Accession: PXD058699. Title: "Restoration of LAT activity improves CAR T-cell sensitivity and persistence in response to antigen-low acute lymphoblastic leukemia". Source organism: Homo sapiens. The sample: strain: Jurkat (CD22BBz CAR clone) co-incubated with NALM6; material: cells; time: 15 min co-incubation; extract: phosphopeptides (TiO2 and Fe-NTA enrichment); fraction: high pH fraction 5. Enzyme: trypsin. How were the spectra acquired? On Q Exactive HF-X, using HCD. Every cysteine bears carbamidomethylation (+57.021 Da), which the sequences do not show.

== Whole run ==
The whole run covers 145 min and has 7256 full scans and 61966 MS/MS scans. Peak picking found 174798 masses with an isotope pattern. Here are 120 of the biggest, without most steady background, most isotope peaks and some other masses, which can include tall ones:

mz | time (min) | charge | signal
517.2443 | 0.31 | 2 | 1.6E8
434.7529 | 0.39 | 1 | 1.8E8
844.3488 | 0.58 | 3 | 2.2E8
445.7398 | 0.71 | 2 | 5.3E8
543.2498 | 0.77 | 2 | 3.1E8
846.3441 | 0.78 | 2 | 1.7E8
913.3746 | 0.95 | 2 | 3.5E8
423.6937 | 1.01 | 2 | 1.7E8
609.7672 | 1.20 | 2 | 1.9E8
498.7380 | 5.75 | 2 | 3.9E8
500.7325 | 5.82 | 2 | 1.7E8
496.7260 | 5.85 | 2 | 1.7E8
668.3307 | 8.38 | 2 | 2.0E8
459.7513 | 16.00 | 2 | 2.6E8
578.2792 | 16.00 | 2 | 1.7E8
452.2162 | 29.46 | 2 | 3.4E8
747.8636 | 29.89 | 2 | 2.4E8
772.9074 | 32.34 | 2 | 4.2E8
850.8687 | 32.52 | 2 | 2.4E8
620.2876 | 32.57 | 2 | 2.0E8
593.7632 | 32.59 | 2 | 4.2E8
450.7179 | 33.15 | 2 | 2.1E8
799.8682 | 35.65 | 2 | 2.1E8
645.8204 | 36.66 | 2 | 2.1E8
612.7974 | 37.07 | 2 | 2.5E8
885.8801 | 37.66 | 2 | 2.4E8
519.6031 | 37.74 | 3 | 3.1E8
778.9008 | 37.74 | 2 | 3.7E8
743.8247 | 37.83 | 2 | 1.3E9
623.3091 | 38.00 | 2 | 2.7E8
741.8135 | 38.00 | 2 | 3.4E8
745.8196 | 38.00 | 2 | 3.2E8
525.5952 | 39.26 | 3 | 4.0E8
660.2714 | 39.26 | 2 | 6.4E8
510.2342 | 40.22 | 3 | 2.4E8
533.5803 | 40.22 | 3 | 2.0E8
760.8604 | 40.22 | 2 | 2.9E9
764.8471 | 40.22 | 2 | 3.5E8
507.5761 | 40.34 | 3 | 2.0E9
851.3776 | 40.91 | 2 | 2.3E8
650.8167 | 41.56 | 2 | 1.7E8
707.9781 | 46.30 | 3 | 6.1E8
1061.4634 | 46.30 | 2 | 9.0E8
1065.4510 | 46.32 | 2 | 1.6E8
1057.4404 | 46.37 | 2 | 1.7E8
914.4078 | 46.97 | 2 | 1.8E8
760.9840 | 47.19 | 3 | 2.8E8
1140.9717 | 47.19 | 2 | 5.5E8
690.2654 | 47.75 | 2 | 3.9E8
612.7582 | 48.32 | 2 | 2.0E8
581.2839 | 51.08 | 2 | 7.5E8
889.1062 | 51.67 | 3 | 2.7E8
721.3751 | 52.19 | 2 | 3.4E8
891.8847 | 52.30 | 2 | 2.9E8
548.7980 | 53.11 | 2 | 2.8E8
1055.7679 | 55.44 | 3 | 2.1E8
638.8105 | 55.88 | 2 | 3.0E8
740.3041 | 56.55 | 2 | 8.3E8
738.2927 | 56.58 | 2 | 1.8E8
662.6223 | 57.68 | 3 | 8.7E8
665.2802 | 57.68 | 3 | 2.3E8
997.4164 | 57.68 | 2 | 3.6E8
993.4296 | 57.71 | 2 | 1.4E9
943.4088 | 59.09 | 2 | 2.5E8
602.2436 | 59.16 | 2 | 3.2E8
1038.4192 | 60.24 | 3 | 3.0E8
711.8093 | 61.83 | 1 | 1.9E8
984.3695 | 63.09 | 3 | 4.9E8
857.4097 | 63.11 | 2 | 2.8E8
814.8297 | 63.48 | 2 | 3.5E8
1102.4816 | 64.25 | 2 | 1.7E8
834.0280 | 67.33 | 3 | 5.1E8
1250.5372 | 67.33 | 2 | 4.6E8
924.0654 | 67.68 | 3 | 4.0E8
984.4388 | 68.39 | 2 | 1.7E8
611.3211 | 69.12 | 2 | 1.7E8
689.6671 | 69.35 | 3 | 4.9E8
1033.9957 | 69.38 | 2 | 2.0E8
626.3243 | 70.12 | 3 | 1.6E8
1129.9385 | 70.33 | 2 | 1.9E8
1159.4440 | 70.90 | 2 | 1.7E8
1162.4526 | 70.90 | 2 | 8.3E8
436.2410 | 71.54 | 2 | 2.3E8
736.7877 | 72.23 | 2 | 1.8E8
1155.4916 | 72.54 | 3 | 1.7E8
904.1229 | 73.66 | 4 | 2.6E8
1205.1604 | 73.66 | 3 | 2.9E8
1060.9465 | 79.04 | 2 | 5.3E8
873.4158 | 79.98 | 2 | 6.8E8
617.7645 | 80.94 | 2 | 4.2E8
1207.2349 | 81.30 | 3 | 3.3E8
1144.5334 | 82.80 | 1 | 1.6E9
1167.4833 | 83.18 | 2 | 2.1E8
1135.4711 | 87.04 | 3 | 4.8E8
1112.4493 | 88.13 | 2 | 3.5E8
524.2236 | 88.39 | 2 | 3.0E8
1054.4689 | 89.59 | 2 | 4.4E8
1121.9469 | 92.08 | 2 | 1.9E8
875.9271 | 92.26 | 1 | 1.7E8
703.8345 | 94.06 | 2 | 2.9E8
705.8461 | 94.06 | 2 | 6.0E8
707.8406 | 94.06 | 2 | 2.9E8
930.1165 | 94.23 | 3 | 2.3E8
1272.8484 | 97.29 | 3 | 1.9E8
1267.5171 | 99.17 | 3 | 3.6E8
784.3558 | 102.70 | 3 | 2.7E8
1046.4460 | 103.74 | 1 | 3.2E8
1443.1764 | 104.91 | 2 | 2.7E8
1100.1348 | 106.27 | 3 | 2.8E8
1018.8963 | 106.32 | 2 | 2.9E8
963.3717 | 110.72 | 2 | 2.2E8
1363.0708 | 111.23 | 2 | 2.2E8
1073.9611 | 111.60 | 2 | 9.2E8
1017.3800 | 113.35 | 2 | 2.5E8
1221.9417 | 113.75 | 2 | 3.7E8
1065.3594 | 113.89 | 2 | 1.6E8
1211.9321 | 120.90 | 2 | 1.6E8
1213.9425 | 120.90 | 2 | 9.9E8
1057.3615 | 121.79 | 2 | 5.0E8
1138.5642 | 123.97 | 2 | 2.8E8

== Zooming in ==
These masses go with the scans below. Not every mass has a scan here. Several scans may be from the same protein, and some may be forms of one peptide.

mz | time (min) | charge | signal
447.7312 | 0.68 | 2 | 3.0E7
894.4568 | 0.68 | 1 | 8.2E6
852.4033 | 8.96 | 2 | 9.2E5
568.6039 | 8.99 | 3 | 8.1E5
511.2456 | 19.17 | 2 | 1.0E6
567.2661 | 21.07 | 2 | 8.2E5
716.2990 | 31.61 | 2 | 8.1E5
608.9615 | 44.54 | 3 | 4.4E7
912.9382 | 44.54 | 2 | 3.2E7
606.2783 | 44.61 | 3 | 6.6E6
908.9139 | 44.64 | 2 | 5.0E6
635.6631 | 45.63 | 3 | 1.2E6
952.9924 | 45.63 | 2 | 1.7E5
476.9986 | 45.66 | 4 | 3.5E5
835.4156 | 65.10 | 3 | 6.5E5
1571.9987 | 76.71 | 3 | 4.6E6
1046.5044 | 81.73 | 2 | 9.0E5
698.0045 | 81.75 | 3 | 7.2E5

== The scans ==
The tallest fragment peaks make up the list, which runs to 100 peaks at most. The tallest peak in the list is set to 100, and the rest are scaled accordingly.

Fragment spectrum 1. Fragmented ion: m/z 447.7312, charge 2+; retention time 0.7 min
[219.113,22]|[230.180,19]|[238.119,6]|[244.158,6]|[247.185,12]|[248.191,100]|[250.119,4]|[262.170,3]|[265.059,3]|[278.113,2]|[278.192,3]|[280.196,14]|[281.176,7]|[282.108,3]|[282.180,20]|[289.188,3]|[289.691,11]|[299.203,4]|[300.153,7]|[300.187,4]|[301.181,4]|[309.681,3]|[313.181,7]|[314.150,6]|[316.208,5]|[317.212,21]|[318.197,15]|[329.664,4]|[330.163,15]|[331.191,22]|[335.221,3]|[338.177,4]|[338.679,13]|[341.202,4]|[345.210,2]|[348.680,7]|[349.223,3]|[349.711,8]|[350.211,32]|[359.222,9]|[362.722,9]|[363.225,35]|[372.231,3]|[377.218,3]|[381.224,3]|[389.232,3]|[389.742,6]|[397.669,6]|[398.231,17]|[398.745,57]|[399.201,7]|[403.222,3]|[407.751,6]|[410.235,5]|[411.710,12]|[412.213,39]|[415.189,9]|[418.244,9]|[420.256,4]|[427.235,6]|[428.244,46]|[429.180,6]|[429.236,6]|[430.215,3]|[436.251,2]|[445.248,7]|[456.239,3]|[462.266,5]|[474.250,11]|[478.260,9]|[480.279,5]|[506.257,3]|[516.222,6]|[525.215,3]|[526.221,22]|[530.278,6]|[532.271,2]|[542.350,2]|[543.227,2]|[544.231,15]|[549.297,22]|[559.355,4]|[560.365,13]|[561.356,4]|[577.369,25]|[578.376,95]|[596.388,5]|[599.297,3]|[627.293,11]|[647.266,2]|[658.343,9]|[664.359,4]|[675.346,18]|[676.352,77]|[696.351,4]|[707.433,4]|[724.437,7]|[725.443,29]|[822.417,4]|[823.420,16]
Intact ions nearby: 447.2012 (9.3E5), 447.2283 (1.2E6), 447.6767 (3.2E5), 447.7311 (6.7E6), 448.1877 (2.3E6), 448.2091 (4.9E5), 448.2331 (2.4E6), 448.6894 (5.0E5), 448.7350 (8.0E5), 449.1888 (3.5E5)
Fragment assignments: y2 +PK[Label:2H(4)] = 248.191 | y3 +S[Phospho] = 415.189 | y4 +E = 544.231 | y5 +K[Label:2H(4)] = 676.352 | y5++ = 338.679 | y6 +F = 823.420 | y6++ = 412.213 | b2 +AF = 219.113 | b4 +K[Label:2H(4)]E = 480.279 | y2-H2O = 230.180 | y3-H3PO4 = 317.212 | y4-H2O = 526.221 | y5-H3PO4 = 578.376 | y5-H2O = 658.343 | y5-H3PO4++ = 289.691 | y5-NH3++ = 330.163 | y6-H3PO4 = 725.443 | y6-H3PO4++ = 363.225 | b4-H2O = 462.266 | b5-H3PO4 = 549.297 | precursor-H3PO4++ = 398.745 | int(K[Label:2H(4)]E-H2O) = 244.158 | int(K[Label:2H(4)]E) = 262.170 | int(S[Phospho]P) = 265.059 | int(FK[Label:2H(4)]) = 280.196
Proposed peptides:
* AFK[Label:2H(4)]ES[Phospho]PK[Label:2H(4)] [0.99]
Protein: Proliferation marker protein Ki-67 (MKI67, P46013)

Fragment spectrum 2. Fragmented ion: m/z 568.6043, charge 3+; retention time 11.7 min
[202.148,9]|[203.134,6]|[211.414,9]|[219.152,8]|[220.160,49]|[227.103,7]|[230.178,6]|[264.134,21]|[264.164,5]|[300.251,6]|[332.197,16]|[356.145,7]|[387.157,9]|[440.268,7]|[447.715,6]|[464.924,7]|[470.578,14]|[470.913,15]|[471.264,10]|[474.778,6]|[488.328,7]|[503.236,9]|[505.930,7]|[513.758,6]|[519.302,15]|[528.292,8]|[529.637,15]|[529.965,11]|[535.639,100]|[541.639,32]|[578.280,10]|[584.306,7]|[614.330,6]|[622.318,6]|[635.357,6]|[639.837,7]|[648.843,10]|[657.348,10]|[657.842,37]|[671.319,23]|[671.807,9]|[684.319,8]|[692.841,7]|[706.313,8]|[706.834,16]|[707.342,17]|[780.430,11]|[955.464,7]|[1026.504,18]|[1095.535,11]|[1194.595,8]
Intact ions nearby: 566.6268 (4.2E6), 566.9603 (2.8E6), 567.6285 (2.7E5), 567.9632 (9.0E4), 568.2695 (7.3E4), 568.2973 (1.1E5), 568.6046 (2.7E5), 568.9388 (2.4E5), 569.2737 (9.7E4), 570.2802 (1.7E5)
Fragment assignments: b2 +SK[Label:2H(4)] = 220.160 | b3 +S[Phospho] = 387.157 | b9 = 1026.504 | b9++ = 513.758 | b10++ +E = 578.280 | b12++ +EG = 671.319 | b13++ +A = 706.834 | b2-H2O = 202.148 | b2-NH3 = 203.134 | b12-H3PO4++ = 622.318 | b13-H3PO4++ = 657.842 | int(PEE) = 356.145 | b13++ 13C = 707.342
Proposed peptides:
* SK[Label:2H(4)]S[Phospho]PPK[Label:2H(4)]SPEEEGAVSS [0.50]
* SK[Label:2H(4)]SPPK[Label:2H(4)]S[Phospho]PEEEGAVSS [0.20]
The doubt is over which residue is modified.
Protein: Serine/arginine-rich splicing factor 2 (SRSF2, Q01130), if the peptide is right

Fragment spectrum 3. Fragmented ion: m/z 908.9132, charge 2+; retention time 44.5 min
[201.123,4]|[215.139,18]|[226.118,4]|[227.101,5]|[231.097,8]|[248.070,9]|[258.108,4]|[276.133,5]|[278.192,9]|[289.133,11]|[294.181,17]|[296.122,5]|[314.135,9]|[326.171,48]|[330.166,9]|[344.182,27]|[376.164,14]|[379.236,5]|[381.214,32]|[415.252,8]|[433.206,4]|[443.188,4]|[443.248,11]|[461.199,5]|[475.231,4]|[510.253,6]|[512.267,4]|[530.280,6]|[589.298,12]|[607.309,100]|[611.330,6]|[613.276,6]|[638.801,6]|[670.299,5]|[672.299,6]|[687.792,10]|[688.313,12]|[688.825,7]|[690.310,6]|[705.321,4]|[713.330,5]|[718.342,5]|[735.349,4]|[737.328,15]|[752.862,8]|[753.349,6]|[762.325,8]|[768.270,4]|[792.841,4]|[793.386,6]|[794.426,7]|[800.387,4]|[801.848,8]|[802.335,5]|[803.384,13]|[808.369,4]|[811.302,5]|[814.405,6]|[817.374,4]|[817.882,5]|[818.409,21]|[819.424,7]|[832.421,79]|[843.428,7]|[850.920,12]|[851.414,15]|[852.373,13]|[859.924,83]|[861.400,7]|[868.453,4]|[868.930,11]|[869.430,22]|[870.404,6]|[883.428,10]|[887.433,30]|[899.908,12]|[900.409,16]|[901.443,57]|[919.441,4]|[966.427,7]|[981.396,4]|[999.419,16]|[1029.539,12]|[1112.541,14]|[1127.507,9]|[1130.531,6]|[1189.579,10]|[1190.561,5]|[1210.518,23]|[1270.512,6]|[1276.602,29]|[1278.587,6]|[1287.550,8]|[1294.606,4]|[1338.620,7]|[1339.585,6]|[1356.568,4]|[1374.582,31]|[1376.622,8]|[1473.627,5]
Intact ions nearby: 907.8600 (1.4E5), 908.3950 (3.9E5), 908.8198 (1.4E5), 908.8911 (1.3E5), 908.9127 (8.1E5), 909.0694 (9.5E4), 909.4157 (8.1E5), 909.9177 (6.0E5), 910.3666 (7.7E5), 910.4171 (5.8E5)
Fragment assignments: y2 +FK = 294.181 | y3 +S = 381.214 | y4 +E = 510.253 | y5 +P = 607.309 | y7 +PQ = 832.421 | y8 +S[Phospho] = 999.419 | y9 +K = 1127.507 | y10 +C = 1287.550 | y11 +S = 1374.582 | y11++ = 687.792 | y12++ +V = 737.328 | y13++ +E = 801.848 | y14++ +T = 852.373 | b2 +IT = 215.139 | b3 +E = 344.182 | b4 +V = 443.248 | b5 +S = 530.280 | b6 +C = 690.310 | b7 +K = 818.409 | b10 +S[Phospho]PQ = 1210.518 | b13++ +PES = 762.325 | y5-H2O = 589.298 | y6-NH3 = 718.342 | y7-H2O = 814.405 | y8-H3PO4 = 901.443 | y9-H3PO4 = 1029.539 | y10-H3PO4 = 1189.579 | y10-NH3 = 1270.512 | y11-H3PO4 = 1276.602 | y11-H2O = 1356.568 | y11-H3PO4++ = 638.801 | y13-H3PO4++ = 752.862 | y13-H2O++ = 792.841 | y14-H3PO4++ = 803.384 | b3-H2O = 326.171 | b5-H2O = 512.267 | b6-H2O = 672.299 | b8-H3PO4 = 887.433 | b10-H3PO4 = 1112.541 | precursor-H3PO4++ = 859.924 | precursor-H2O++ = 899.908 | int(PQ) = 226.118 | int(PE) = 227.101 | int(TE) = 231.097 | int(SC) = 248.070 | int(CK) = 289.133 | int(PES-H2O) = 296.122 | int(PES) = 314.135 | int(TEV) = 330.166 | int(SCK) = 376.164 | int(VSCK) = 475.231 | precursor-H2O++ 13C = 900.409
Proposed peptides:
* ITEVSCKS[Phospho]PQPESFK [0.99]
Protein: Proliferation marker protein Ki-67 (MKI67, P46013)

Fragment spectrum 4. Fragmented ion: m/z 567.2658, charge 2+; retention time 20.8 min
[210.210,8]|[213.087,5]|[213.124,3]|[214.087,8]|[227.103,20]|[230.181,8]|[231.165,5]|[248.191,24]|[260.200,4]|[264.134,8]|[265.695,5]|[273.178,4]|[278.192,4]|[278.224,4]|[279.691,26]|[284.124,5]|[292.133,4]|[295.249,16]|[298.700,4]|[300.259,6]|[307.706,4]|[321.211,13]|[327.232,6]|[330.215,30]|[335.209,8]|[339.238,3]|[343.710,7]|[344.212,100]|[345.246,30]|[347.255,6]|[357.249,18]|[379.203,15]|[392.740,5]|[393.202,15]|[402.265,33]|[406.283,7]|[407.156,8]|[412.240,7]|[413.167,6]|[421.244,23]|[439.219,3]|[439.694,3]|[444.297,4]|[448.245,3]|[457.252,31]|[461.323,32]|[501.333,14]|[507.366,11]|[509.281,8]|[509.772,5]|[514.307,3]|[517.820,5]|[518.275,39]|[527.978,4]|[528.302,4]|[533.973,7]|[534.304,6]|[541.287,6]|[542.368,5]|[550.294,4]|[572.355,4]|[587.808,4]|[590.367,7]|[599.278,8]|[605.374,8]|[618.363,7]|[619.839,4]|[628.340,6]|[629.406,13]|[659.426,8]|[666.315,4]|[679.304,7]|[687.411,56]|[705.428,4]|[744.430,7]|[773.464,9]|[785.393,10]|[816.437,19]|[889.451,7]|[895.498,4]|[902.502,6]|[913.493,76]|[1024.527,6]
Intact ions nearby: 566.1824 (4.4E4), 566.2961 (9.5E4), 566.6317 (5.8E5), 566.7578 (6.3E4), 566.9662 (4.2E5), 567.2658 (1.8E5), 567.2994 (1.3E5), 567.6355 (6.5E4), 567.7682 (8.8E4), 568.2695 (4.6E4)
Fragment assignments: y2 +LK = 260.200 | y3 +P = 357.249 | y5 +GK = 542.368 | y6 +S = 629.406 | y7 +D = 744.430 | y8++ +P = 421.244 | y3-H2O = 339.238 | y8-H2O++ = 412.240 | b3-H3PO4 = 292.133 | b4-H3PO4 = 407.156 | b7-H3PO4 = 679.304 | b9-H3PO4 = 889.451 | precursor-H3PO4++ = 518.275
Proposed peptides:
* [Gln->pyro-Glu]-QT[Phospho]PDSGKPLK [0.90]
Protein: Proliferation marker protein Ki-67 (MKI67, P46013)

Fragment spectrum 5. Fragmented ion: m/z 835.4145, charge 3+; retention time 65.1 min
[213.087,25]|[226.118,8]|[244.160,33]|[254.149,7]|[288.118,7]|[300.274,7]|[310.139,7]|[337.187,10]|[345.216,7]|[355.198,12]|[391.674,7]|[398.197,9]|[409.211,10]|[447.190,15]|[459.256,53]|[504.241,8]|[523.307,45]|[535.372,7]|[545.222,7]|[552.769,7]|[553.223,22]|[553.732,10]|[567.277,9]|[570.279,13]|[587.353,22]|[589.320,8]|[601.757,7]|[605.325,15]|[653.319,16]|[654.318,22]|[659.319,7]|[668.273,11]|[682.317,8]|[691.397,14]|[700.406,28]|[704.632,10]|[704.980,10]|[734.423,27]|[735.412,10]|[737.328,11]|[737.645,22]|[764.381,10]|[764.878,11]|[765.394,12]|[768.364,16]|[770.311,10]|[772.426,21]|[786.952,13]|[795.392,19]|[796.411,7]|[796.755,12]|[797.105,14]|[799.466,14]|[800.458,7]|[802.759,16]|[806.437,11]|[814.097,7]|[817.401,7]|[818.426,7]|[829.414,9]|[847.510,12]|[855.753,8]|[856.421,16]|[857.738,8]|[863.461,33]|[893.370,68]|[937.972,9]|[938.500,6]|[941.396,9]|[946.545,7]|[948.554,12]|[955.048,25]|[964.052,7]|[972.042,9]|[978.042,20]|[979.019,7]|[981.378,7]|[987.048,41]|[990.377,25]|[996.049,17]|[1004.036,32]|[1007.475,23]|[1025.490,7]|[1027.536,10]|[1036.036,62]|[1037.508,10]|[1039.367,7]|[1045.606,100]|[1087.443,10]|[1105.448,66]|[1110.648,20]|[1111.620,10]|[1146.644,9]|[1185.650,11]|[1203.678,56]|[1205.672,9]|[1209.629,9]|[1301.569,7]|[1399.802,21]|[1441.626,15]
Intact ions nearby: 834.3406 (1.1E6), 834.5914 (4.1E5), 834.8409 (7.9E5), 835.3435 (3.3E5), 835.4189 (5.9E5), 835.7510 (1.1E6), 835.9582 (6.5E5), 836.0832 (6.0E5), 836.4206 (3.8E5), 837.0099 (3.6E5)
Fragment assignments: y4 = 459.256 | y5 +K = 587.353 | y6 +F = 734.423 | y7 +I = 847.510 | y8 +T = 948.554 | y9 +P = 1045.606 | y9++ = 523.307 | y10 +T = 1146.644 | y11 +G = 1203.678 | y13 +PV = 1399.802 | y13++ = 700.406 | y15++ +PD = 806.437 | b7 = 893.370 | b7++ = 447.190 | b9 +PD = 1105.448 | b9++ = 553.223 | b10++ +P = 601.757 | b11 +V = 1301.569 | y11-H2O = 1185.650 | y13-H2O++ = 691.397 | b5-H3PO4 = 570.279 | b7-H3PO4 = 795.392 | b7-H3PO4++ = 398.197 | b9-H3PO4 = 1007.475 | b9-H2O = 1087.443 | b9-H3PO4++ = 504.241 | b10-H3PO4++ = 552.769 | b13-H2O = 1441.626 | precursor-H3PO4+++ = 802.759 | precursor-H2O+++ = 829.414 | int(PD) = 213.087 | int(PQ) = 226.118 | int(PVG) = 254.149 | int(PDP) = 310.139 | int(PVGT) = 355.198 | int(PDPV) = 409.211 | int(PDPVGT) = 567.277
Proposed peptides:
* IACRS[Phospho]PQPDPVGTPTIFKPQSK [0.99]
Protein: Proliferation marker protein Ki-67 (MKI67, P46013)

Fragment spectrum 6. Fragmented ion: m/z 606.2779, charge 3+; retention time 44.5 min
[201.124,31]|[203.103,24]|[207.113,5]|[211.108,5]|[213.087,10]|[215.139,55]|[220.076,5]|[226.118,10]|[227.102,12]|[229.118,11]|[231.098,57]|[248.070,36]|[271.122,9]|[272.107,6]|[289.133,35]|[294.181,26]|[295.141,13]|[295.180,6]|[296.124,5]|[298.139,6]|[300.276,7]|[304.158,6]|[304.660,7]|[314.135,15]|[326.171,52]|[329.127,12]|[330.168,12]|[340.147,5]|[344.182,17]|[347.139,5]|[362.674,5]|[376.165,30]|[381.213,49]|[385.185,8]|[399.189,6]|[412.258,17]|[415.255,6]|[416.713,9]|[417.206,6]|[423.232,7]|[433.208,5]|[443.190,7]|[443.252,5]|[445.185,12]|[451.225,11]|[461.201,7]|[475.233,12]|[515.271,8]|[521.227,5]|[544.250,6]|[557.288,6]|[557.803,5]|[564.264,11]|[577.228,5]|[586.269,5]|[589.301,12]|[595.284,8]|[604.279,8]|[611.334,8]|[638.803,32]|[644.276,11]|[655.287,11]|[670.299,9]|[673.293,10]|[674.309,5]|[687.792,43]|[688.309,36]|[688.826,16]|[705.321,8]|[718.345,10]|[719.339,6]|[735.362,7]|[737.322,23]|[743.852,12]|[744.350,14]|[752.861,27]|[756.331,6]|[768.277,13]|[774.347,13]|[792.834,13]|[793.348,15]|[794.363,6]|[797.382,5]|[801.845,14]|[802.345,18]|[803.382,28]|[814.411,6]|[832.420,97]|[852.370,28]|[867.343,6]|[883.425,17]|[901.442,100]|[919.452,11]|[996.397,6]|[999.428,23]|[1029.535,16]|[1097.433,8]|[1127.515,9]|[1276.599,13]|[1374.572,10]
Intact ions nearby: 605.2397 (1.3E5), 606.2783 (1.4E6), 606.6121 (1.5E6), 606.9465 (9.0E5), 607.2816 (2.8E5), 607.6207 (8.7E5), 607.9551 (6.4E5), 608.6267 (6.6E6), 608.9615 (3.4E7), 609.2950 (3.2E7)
The same neutral mass as scan 3, in a different charge state and at about the same time. The peaks in common include scan 3's y7, y8, y9, y11, y11++, y12++, y13++ and y14++.
Fragment assignments: y2 +FK = 294.181 | y3 +S = 381.213 | y5++ +PE = 304.158 | y6 +Q = 735.362 | y7 +P = 832.420 | y7++ = 416.713 | y8 +S[Phospho] = 999.428 | y9 +K = 1127.515 | y9++ = 564.264 | y10++ +C = 644.276 | y11 +S = 1374.572 | y11++ = 687.792 | y12++ +V = 737.322 | y13++ +E = 801.845 | y14++ +T = 852.370 | b2 +IT = 215.139 | b3 +E = 344.182 | b4 +V = 443.252 | y5-H2O = 589.301 | y6-NH3 = 718.345 | y7-H2O = 814.411 | y8-H3PO4 = 901.442 | y8-H3PO4++ = 451.225 | y9-H3PO4 = 1029.535 | y9-H3PO4++ = 515.271 | y10-H3PO4++ = 595.284 | y11-H3PO4 = 1276.599 | y11-H3PO4++ = 638.803 | y13-H3PO4++ = 752.861 | y13-H2O++ = 792.834 | y14-H3PO4++ = 803.382 | b3-H2O = 326.171 | a4 = 415.255 | int(EV-CO) = 201.124 | int(TE-CO) = 203.103 | int(EV-H2O) = 211.108 | int(TE-H2O) = 213.087 | int(SC-CO) = 220.076 | int(PQ) = 226.118 | int(PE) = 227.102 | int(EV) = 229.118 | int(TE) = 231.098 | int(SC) = 248.070 | int(CK) = 289.133 | int(PES-H2O) = 296.124 | int(PES) = 314.135 | int(VSC-H2O) = 329.127 | int(TEV) = 330.168 | int(VSC) = 347.139 | int(SCK) = 376.165 | int(PESF) = 461.201 | int(VSCK) = 475.233 | y13++ 13C = 802.345
Proposed peptides:
* ITEVSCKS[Phospho]PQPESFK [0.99]
Protein: Proliferation marker protein Ki-67 (MKI67, P46013)

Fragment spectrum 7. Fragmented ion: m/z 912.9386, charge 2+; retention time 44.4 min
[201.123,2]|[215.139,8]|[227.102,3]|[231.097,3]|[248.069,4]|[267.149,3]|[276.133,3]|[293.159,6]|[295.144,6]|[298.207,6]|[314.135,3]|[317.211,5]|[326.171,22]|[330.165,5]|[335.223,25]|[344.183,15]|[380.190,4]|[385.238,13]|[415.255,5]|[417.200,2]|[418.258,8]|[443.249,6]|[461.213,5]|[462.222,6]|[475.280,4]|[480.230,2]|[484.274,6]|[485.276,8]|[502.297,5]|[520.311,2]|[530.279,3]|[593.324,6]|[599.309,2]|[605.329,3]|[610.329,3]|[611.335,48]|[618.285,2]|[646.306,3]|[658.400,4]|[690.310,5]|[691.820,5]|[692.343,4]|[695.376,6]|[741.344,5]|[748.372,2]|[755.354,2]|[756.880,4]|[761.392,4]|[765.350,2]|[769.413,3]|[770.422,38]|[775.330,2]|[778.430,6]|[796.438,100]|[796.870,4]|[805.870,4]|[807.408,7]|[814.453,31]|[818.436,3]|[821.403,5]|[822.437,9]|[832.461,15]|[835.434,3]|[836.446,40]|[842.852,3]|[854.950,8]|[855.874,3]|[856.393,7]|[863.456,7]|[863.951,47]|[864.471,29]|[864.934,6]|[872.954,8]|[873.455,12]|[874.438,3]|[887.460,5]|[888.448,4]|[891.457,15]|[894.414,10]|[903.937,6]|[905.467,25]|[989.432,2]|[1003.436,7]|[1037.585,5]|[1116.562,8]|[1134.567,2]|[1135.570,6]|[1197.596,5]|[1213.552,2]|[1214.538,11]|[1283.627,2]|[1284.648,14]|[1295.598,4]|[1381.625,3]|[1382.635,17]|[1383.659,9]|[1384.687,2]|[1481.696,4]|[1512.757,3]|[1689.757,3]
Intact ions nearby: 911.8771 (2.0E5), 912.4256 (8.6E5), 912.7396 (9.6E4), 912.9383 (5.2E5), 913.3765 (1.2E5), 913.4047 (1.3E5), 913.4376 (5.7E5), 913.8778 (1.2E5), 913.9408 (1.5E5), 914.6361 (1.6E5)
Relative to scan 6, this peptide measures about 8.05 Da heavier. The peaks in common include that scan's b2, b3 and b4. Shifted by that mass, divided by the ion's charge: scan 6's y9 to 1135.570, y11 to 1382.635, y11++ to 691.820, y12++ to 741.344, y13++ to 805.870.
Fragment assignments: y2 +FK[Label:2H(4)] = 298.207 | y3 +S = 385.238 | y5 +PE = 611.335 | y7 +PQ = 836.446 | y8 +S[Phospho] = 1003.436 | y9 +K[Label:2H(4)] = 1135.570 | y10 +C = 1295.598 | y11 +S = 1382.635 | y11++ = 691.820 | y12 +V = 1481.696 | y12++ = 741.344 | y13++ +E = 805.870 | y14++ +T = 856.393 | b2 +IT = 215.139 | b3 +E = 344.183 | b4 +V = 443.249 | b5 +S = 530.279 | b6 +C = 690.310 | b7 +K[Label:2H(4)] = 822.437 | b8 +S[Phospho] = 989.432 | b10 +PQ = 1214.538 | y5-H2O = 593.324 | y7-H2O = 818.436 | y8-H3PO4 = 905.467 | y9-H3PO4 = 1037.585 | y10-H3PO4 = 1197.596 | y10-H3PO4++ = 599.309 | y11-H3PO4 = 1284.648 | y13-H3PO4 = 1512.757 | y13-H3PO4++ = 756.880 | y13-H2O++ = 796.870 | y14-H3PO4++ = 807.408 | b3-H2O = 326.171 | b8-H3PO4 = 891.457 | b10-H3PO4 = 1116.562 | a4 = 415.255 | precursor-H3PO4++ = 863.951 | precursor-H2O++ = 903.937 | int(PE) = 227.102 | int(TE) = 231.097 | int(SC) = 248.069 | int(CK[Label:2H(4)]) = 293.159 | int(PES) = 314.135 | int(TEV) = 330.165 | int(SCK[Label:2H(4)]) = 380.190 | int(TEVS) = 417.200
Proposed peptides:
* ITEVSCK[Label:2H(4)]S[Phospho]PQPESFK[Label:2H(4)] [0.99]
Protein: Proliferation marker protein Ki-67 (MKI67, P46013)

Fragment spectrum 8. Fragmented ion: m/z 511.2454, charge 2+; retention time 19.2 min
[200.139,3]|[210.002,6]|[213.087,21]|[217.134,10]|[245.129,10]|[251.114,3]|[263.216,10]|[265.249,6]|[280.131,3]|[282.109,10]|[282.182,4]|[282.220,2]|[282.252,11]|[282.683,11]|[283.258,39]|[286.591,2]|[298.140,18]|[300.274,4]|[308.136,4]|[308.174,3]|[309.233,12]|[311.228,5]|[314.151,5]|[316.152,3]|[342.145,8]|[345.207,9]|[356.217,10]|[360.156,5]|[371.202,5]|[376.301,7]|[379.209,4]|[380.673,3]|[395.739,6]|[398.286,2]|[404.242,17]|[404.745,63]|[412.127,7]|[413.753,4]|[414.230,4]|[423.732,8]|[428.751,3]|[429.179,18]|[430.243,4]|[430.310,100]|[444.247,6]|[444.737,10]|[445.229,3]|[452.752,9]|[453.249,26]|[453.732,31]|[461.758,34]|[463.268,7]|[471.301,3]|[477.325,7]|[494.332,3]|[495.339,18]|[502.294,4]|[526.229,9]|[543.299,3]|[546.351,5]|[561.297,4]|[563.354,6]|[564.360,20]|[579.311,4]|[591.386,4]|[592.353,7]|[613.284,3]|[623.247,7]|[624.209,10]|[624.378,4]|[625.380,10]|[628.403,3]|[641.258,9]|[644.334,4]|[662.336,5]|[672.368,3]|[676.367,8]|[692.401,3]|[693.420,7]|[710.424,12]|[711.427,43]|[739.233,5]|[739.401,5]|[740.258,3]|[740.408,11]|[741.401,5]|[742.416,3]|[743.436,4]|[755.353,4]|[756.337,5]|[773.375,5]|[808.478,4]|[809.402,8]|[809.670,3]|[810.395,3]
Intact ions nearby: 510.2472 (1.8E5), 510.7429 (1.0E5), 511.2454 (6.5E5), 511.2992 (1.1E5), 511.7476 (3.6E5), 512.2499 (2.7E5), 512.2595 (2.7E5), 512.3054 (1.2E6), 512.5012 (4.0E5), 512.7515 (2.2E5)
Fragment assignments: y2 +K[Label:2H(4)]K[Label:2H(4)] = 283.258 | y3 +D = 398.286 | y4 +P = 495.339 | y5 +S[Phospho] = 662.336 | y6 +F = 809.402 | y7++ +P = 453.732 | b2 +DP = 213.087 | b3 +F = 360.156 | b5 +S[Phospho]P = 624.209 | b6 +D = 739.233 | y2-H2O = 265.249 | y4-H2O = 477.325 | y5-H3PO4 = 564.360 | y5-H2O = 644.334 | y5-H3PO4++ = 282.683 | y6-H3PO4 = 711.427 | y6-H3PO4++ = 356.217 | y7-H3PO4 = 808.478 | y7-H3PO4++ = 404.745 | b3-H2O = 342.145 | b4-H3PO4 = 429.179 | b5-H3PO4 = 526.229 | b6-H3PO4 = 641.258 | b7-H3PO4 = 773.375 | int(PDK[Label:2H(4)]) = 345.207 | int(PFS[Phospho]) = 412.127
Proposed peptides:
* DPFS[Phospho]PDK[Label:2H(4)]K[Label:2H(4)] [0.99]
Protein: Breast cancer metastasis-suppressor 1-like protein (BRMS1L, Q5PSV4)

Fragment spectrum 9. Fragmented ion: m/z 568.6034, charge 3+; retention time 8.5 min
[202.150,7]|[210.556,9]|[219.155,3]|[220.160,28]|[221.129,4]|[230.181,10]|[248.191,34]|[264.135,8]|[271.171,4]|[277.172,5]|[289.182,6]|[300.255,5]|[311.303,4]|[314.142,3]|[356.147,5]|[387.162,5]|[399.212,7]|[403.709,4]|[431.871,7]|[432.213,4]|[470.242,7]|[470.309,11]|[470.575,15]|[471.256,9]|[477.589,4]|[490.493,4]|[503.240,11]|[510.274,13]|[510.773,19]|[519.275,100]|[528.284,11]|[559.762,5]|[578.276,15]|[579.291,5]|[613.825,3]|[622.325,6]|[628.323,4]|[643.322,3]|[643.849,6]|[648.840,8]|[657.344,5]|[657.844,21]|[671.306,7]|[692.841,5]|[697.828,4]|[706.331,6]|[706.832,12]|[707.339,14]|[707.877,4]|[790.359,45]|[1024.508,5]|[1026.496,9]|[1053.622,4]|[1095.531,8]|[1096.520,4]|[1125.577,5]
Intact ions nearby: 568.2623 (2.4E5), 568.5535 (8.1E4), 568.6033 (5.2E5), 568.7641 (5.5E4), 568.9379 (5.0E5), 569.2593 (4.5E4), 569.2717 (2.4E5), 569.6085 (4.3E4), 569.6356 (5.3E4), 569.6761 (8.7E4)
Fragment assignments: b2 +SK[Label:2H(4)] = 220.160 | b3 +S[Phospho] = 387.162 | b9 = 1026.496 | b10++ +E = 578.276 | b12++ +EG = 671.306 | b13++ +A = 706.832 | b2-H2O = 202.150 | b3-H3PO4 = 289.182 | b12-H3PO4++ = 622.325 | b13-H3PO4++ = 657.844 | b13-H2O++ = 697.828 | b13++ 13C = 707.339
Proposed peptides:
* SK[Label:2H(4)]S[Phospho]PPK[Label:2H(4)]SPEEEGAVSS [0.45]
* SK[Label:2H(4)]SPPK[Label:2H(4)]S[Phospho]PEEEGAVSS [0.10]
The doubt is over which residue is modified.
Protein: Serine/arginine-rich splicing factor 2 (SRSF2, Q01130), if the peptide is right

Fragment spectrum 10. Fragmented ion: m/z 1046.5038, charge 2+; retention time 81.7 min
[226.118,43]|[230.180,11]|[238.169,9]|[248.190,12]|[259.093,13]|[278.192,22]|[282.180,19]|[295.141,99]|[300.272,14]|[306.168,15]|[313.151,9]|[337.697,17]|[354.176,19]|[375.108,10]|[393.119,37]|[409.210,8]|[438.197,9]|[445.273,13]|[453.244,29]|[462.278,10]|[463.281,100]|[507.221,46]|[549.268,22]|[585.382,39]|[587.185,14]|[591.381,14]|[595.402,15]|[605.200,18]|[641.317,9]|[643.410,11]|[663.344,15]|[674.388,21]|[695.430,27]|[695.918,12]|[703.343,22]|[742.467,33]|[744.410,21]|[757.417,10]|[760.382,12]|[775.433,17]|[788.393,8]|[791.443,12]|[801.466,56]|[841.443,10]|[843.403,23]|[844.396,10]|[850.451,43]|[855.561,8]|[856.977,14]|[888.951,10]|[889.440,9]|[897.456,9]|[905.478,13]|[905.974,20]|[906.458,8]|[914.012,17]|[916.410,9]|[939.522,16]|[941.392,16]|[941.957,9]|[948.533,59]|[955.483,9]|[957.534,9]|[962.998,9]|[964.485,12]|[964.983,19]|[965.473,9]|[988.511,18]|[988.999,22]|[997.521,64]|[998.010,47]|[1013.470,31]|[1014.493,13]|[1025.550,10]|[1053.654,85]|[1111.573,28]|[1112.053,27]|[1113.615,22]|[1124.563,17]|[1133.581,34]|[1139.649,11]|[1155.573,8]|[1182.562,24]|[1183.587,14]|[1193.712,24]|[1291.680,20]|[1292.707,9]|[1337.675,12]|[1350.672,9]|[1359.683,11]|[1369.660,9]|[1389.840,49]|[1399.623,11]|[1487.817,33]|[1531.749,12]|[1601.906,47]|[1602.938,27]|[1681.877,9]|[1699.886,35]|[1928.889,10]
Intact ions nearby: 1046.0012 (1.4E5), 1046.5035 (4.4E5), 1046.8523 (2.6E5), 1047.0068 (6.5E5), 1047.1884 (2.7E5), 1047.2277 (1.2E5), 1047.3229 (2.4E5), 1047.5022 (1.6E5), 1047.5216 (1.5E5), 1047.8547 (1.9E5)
Fragment assignments: y2 +SK[Label:2H(4)] = 238.169 | y4 +PQ = 463.281 | y5 +K[Label:2H(4)] = 595.402 | y6 +F = 742.467 | y7 +I = 855.561 | y9 +PT = 1053.654 | y11 +GT[Phospho] = 1291.680 | y13 +PV = 1487.817 | y13++ = 744.410 | y15 +PD = 1699.886 | y15++ = 850.451 | y17++ +PQ = 962.998 | b3 +S[Phospho]PQ = 393.119 | b5 +PD = 605.200 | y4-H2O = 445.273 | y11-H3PO4 = 1193.712 | y13-H3PO4 = 1389.840 | y13-H3PO4++ = 695.430 | y15-H3PO4 = 1601.906 | y15-H2O = 1681.877 | y15-H3PO4++ = 801.466 | y15-H2O++ = 841.443 | y16-H2O++ = 905.478 | y16-NH3++ = 905.974 | y17-H3PO4++ = 914.012 | b3-H3PO4 = 295.141 | b3-H2O = 375.108 | b5-H3PO4 = 507.221 | b5-H2O = 587.185 | b7-H3PO4 = 703.343 | b9-H3PO4 = 941.392 | b13-H3PO4 = 1399.623 | b14-H3PO4 = 1531.749 | precursor-H3PO4++ = 997.521 | int(PQ) = 226.118 | int(K[Label:2H(4)]P) = 230.180 | int(PQS) = 313.151 | int(PDPV) = 409.210 | int(PQPD) = 438.197 | int(PTIFK[Label:2H(4)]) = 591.381
Proposed peptides:
* S[Phospho]PQPDPVGT[Phospho]PTIFK[Label:2H(4)]PQSK[Label:2H(4)] [0.99]
Protein: Proliferation marker protein Ki-67 (MKI67, P46013)

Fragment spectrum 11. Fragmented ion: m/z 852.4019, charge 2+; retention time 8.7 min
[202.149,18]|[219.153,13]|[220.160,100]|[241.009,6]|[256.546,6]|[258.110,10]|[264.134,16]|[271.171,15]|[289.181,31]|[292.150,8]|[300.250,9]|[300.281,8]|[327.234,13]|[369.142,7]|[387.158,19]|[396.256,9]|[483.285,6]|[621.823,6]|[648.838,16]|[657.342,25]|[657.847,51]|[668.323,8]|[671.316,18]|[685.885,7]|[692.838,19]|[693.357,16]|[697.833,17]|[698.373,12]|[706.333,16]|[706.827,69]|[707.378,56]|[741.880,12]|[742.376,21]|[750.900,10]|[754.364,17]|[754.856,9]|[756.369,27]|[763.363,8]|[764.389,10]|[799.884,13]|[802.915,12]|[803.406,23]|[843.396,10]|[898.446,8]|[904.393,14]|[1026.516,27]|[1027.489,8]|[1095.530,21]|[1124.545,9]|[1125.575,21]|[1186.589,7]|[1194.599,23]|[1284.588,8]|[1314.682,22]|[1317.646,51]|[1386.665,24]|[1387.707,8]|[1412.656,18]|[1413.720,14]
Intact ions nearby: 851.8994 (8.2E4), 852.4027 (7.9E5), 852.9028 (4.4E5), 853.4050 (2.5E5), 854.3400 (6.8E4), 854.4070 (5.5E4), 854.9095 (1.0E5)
Fragment assignments: y3 +VSS = 292.150 | y9 = 904.393 | y13 = 1317.646 | b2 +SK[Label:2H(4)] = 220.160 | b3 +S[Phospho] = 387.158 | b9 = 1026.516 | b11 +EE = 1284.588 | b12++ +G = 671.316 | b13 +A = 1412.656 | b13++ = 706.827 | b14++ +V = 756.369 | b15++ +S = 799.884 | y14-H3PO4 = 1386.665 | b2-H2O = 202.149 | b3-H3PO4 = 289.181 | b3-H2O = 369.142 | b5-H3PO4 = 483.285 | b13-H3PO4 = 1314.682 | b13-H3PO4++ = 657.847 | b13-H2O++ = 697.833 | b14-H3PO4++ = 707.378 | b15-H3PO4++ = 750.900 | precursor-H3PO4++ = 803.406 | precursor-H2O++ = 843.396 | int(EGA) = 258.110 | int(PPK[Label:2H(4)]) = 327.234
Proposed peptides:
* SK[Label:2H(4)]S[Phospho]PPK[Label:2H(4)]SPEEEGAVSS [0.95]
Protein: Serine/arginine-rich splicing factor 2 (SRSF2, Q01130)

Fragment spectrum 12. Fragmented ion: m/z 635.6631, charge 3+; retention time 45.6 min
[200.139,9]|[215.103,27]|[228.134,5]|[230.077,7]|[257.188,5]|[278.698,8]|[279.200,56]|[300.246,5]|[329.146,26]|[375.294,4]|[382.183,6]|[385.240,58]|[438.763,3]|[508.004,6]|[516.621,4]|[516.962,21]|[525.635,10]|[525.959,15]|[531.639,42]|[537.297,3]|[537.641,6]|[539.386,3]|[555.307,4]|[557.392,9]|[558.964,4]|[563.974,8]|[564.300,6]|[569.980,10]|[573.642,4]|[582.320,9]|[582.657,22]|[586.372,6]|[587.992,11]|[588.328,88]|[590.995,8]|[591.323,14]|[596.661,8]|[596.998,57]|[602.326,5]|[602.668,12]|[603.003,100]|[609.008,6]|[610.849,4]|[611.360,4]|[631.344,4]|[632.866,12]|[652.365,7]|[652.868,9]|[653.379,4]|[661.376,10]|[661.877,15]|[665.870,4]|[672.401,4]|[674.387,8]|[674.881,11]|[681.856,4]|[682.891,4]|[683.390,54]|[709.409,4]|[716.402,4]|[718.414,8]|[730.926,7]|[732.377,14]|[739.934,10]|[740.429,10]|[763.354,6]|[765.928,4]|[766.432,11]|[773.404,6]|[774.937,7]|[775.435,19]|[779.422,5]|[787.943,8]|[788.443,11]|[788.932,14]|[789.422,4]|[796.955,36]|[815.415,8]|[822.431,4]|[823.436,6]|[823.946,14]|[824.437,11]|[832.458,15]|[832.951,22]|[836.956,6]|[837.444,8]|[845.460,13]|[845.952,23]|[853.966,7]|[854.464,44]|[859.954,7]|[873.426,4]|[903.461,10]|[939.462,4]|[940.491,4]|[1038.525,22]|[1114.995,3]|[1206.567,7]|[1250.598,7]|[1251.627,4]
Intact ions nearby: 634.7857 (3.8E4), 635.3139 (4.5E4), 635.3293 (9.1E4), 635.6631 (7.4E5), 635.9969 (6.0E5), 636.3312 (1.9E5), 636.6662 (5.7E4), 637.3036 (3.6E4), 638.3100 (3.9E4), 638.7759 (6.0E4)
Fragment assignments: y4 = 557.392 | y4++ = 279.200 | y6++ +PD = 385.240 | y10++ = 681.856 | y11++ +T = 732.377 | y12++ +L = 788.932 | y13++ +N = 845.952 | y13+++ = 564.300 | y14++ +D = 903.461 | b2 +VD = 215.103 | b3 +N = 329.146 | y4-H2O = 539.386 | y9-H2O++ = 591.323 | y10-H3PO4++ = 632.866 | y11-H3PO4++ = 683.390 | y12-H3PO4++ = 739.934 | y13-H3PO4++ = 796.955 | y14-H3PO4++ = 854.464 | b9-H3PO4 = 1038.525 | b11-H3PO4 = 1250.598 | precursor-H3PO4+++ = 603.003 | int(NL-CO) = 200.139 | int(NL) = 228.134 | int(DN) = 230.077 | y12-H3PO4++ 13C = 740.429
Proposed peptides:
* VDNLTYR[Label:13C(6)]TS[Phospho]PDTLR[Label:13C(6)]R[Label:13C(6)] [0.90]
* VDNLTYR[Label:13C(6)]T[Phospho]SPDTLR[Label:13C(6)]R[Label:13C(6)] [0.05]
The doubt is over which residue is modified.
Protein: Serine/arginine-rich splicing factor 2 (SRSF2, Q01130)

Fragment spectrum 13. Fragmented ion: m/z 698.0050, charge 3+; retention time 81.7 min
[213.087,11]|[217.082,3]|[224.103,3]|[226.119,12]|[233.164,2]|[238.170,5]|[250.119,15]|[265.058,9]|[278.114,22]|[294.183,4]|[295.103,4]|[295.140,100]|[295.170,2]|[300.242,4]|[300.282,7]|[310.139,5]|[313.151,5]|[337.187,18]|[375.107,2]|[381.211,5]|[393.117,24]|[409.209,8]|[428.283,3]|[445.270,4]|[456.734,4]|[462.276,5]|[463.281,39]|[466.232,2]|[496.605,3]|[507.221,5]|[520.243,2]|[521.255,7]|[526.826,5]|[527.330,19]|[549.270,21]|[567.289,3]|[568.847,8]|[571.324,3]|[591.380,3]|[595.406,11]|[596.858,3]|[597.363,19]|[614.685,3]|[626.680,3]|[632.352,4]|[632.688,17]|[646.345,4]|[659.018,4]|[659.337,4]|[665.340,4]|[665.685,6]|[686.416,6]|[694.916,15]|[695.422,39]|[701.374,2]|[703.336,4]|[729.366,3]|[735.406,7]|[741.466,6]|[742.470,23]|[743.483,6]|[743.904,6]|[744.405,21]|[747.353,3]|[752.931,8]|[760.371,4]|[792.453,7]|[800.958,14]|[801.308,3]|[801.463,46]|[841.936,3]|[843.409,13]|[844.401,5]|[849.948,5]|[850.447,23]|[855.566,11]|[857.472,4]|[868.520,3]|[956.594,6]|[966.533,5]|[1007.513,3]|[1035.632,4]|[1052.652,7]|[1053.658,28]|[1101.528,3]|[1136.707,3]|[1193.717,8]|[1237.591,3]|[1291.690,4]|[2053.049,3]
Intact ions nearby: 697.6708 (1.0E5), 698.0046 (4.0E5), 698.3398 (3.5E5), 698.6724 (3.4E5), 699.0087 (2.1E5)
Same neutral mass as scan 10, in a different charge state and at about the same time. Recurring here: scan 10's y4, y5, y6, y7, y9, y11, y13++ and y15++.
Fragment assignments: y2 +SK[Label:2H(4)] = 238.170 | y4 +PQ = 463.281 | y5 +K[Label:2H(4)] = 595.406 | y6 +F = 742.470 | y7 +I = 855.566 | y7++ = 428.283 | y8 +T = 956.594 | y9 +P = 1053.658 | y9++ = 527.330 | y11 +GT[Phospho] = 1291.690 | y11++ = 646.345 | y13++ +PV = 744.405 | y15++ +PD = 850.447 | b2 +S[Phospho]P = 265.058 | b3 +Q = 393.117 | b7 = 801.308 | y4-H2O = 445.270 | y9-H2O = 1035.632 | y10-H3PO4 = 1136.707 | y10-H3PO4++ = 568.847 | y11-H3PO4 = 1193.717 | y11-H3PO4++ = 597.363 | y13-H3PO4++ = 695.422 | y13-H2O++ = 735.406 | y14-H3PO4++ = 752.931 | y15-H3PO4++ = 801.463 | y15-NH3++ = 841.936 | b3-H3PO4 = 295.140 | b3-H2O = 375.107 | b5-H3PO4 = 507.221 | b7-H3PO4 = 703.336 | b8-H3PO4 = 760.371 | precursor-H3PO4+++ = 665.340 | int(PD) = 213.087 | int(PQ) = 226.119 | int(PDP) = 310.139 | int(PQS) = 313.151 | int(PDPV) = 409.209 | int(PDPVG) = 466.232 | int(PTIFK[Label:2H(4)]) = 591.380
Proposed peptides:
* S[Phospho]PQPDPVGT[Phospho]PTIFK[Label:2H(4)]PQSK[Label:2H(4)] [0.99]
Protein: Proliferation marker protein Ki-67 (MKI67, P46013)

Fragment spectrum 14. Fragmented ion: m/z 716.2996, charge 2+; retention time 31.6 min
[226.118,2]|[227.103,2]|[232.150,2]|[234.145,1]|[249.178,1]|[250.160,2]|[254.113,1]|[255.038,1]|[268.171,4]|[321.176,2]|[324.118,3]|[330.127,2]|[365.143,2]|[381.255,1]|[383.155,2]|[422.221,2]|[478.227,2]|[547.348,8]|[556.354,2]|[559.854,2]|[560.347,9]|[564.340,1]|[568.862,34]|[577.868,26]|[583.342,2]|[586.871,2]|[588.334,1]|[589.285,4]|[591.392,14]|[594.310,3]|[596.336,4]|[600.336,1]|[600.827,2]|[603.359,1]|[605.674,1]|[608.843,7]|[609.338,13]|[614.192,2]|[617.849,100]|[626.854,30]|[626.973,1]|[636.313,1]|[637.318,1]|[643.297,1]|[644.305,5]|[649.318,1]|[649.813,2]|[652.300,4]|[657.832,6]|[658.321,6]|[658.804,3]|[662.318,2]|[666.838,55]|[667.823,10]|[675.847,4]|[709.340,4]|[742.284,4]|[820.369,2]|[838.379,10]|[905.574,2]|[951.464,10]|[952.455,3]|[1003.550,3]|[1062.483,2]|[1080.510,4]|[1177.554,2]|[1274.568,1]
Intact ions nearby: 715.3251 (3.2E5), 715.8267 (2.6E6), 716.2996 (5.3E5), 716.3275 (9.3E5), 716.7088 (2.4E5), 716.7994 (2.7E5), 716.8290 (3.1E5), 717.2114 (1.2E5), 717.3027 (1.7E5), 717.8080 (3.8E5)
Fragment assignments: y2 +SK = 234.145 | y3 +S = 321.176 | y4 +T = 422.221 | y6 +TA = 594.310 | y7 +D = 709.340 | y8 +E = 838.379 | y9 +L = 951.464 | y10 +E = 1080.510 | y11 +P = 1177.554 | y11++ = 589.285 | b2 +SS[Phospho] = 255.038 | y8-H2O = 820.369 | y10-H2O = 1062.483 | b3-H3PO4 = 254.113 | b4-H3PO4 = 383.155
Proposed peptides:
* SS[Phospho]PELEDTATSSK [0.50]
* S[Phospho]SPELEDTATSSK [0.40]
The doubt is over which residue is modified.
Protein: Proliferation marker protein Ki-67 (MKI67, P46013)

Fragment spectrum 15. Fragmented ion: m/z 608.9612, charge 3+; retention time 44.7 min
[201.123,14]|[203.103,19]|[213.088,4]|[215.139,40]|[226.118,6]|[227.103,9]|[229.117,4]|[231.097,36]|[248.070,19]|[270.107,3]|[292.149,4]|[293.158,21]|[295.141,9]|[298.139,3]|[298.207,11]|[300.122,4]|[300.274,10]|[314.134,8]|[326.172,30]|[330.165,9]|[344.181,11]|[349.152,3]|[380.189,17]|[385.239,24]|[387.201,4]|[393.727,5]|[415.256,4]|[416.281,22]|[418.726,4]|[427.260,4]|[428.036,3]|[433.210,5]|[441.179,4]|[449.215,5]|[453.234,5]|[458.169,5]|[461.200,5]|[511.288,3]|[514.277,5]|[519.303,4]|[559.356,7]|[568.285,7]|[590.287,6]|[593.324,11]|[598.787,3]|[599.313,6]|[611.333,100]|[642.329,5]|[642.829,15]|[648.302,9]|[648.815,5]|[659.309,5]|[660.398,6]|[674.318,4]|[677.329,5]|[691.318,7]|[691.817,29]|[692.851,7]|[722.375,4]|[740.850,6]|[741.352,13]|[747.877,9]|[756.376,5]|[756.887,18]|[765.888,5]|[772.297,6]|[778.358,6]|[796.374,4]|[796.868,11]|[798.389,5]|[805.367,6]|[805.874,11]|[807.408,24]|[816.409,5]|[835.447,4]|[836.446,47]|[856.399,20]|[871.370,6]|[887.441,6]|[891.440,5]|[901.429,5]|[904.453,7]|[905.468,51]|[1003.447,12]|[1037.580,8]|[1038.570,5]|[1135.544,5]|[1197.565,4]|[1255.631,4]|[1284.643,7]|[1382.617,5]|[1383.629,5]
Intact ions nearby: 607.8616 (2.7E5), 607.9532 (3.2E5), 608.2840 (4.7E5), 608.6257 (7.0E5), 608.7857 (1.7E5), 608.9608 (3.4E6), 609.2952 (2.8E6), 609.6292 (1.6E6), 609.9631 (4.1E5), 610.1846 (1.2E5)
The same neutral mass as scan 7, in a different charge state and at about the same time. Recurring here: scan 7's y5, y7, y8, y11, y11++, y12++, y13++ and y14++.
Fragment assignments: y2 +FK[Label:2H(4)] = 298.207 | y3 +S = 385.239 | y4 +E = 514.277 | y5 +P = 611.333 | y7 +PQ = 836.446 | y7++ = 418.726 | y8 +S[Phospho] = 1003.447 | y9++ +K[Label:2H(4)] = 568.285 | y10++ +C = 648.302 | y11 +S = 1382.617 | y11++ = 691.817 | y12++ +V = 741.352 | y13++ +E = 805.874 | y14++ +T = 856.399 | b2 +IT = 215.139 | b3 +E = 344.181 | y5-H2O = 593.324 | y8-H3PO4 = 905.468 | y8-H3PO4++ = 453.234 | y9-H3PO4 = 1037.580 | y10-H3PO4++ = 599.313 | y11-H3PO4 = 1284.643 | y11-H3PO4++ = 642.829 | y13-H3PO4++ = 756.887 | y13-H2O++ = 796.868 | y14-H3PO4++ = 807.408 | b3-H2O = 326.172 | int(EV-CO) = 201.123 | int(TE-CO) = 203.103 | int(TE-H2O) = 213.088 | int(PQ) = 226.118 | int(PE) = 227.103 | int(EV) = 229.117 | int(TE) = 231.097 | int(SC) = 248.070 | int(CK[Label:2H(4)]) = 293.158 | int(PES) = 314.134 | int(TEV) = 330.165 | int(SCK[Label:2H(4)]) = 380.189 | int(PESF) = 461.200 | y11 13C = 1383.629
Proposed peptides:
* ITEVSCK[Label:2H(4)]S[Phospho]PQPESFK[Label:2H(4)] [0.99]
Protein: Proliferation marker protein Ki-67 (MKI67, P46013)

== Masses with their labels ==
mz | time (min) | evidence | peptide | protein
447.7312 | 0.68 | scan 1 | AFK[Label:2H(4)]ES[Phospho]PK[Label:2H(4)] | MKI67
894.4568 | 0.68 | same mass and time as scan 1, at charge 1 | AFK[Label:2H(4)]ES[Phospho]PK[Label:2H(4)] | MKI67
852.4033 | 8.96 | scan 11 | SK[Label:2H(4)]S[Phospho]PPK[Label:2H(4)]SPEEEGAVSS | SRSF2
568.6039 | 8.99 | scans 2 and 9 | SK[Label:2H(4)]S[Phospho]PPK[Label:2H(4)]SPEEEGAVSS (only a guess) | SRSF2, if the peptide is right
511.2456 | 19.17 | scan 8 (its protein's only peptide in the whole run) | DPFS[Phospho]PDK[Label:2H(4)]K[Label:2H(4)] | BRMS1L (rests on one peptide)
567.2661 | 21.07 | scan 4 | [Gln->pyro-Glu]-QT[Phospho]PDSGKPLK | MKI67
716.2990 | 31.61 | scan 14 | SS[Phospho]PELEDTATSSK (site uncertain) | MKI67
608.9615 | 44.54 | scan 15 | ITEVSCK[Label:2H(4)]S[Phospho]PQPESFK[Label:2H(4)] | MKI67
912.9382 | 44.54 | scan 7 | ITEVSCK[Label:2H(4)]S[Phospho]PQPESFK[Label:2H(4)] | MKI67
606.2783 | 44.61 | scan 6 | ITEVSCKS[Phospho]PQPESFK | MKI67
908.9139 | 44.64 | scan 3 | ITEVSCKS[Phospho]PQPESFK | MKI67
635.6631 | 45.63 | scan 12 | VDNLTYR[Label:13C(6)]TS[Phospho]PDTLR[Label:13C(6)]R[Label:13C(6)] (site uncertain) | SRSF2
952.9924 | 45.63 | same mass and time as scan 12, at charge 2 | VDNLTYR[Label:13C(6)]TS[Phospho]PDTLR[Label:13C(6)]R[Label:13C(6)] (site uncertain) | SRSF2
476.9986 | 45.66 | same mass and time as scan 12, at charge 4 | VDNLTYR[Label:13C(6)]TS[Phospho]PDTLR[Label:13C(6)]R[Label:13C(6)] (site uncertain) | SRSF2
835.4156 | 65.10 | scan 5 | IACRS[Phospho]PQPDPVGTPTIFKPQSK | MKI67
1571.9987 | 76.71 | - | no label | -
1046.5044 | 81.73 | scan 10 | S[Phospho]PQPDPVGT[Phospho]PTIFK[Label:2H(4)]PQSK[Label:2H(4)] | MKI67
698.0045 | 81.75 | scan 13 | S[Phospho]PQPDPVGT[Phospho]PTIFK[Label:2H(4)]PQSK[Label:2H(4)] | MKI67

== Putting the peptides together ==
- Scans 1, 3, 4, 5, 6, 7, 10, 13, 14 and 15: 6 peptides of Proliferation marker protein Ki-67 (MKI67, P46013). These scans cover residues 2219-2240, 2459-2473, 2524-2530, 2827-2839 and 2948-2957 of its 3256 residues.
- Scans 11 and 12: 2 peptides of Serine/arginine-rich splicing factor 2 (SRSF2, Q01130). These scans cover residues 18-32 and 206-221 of its 221 residues. Scans 2 and 9 may belong here too.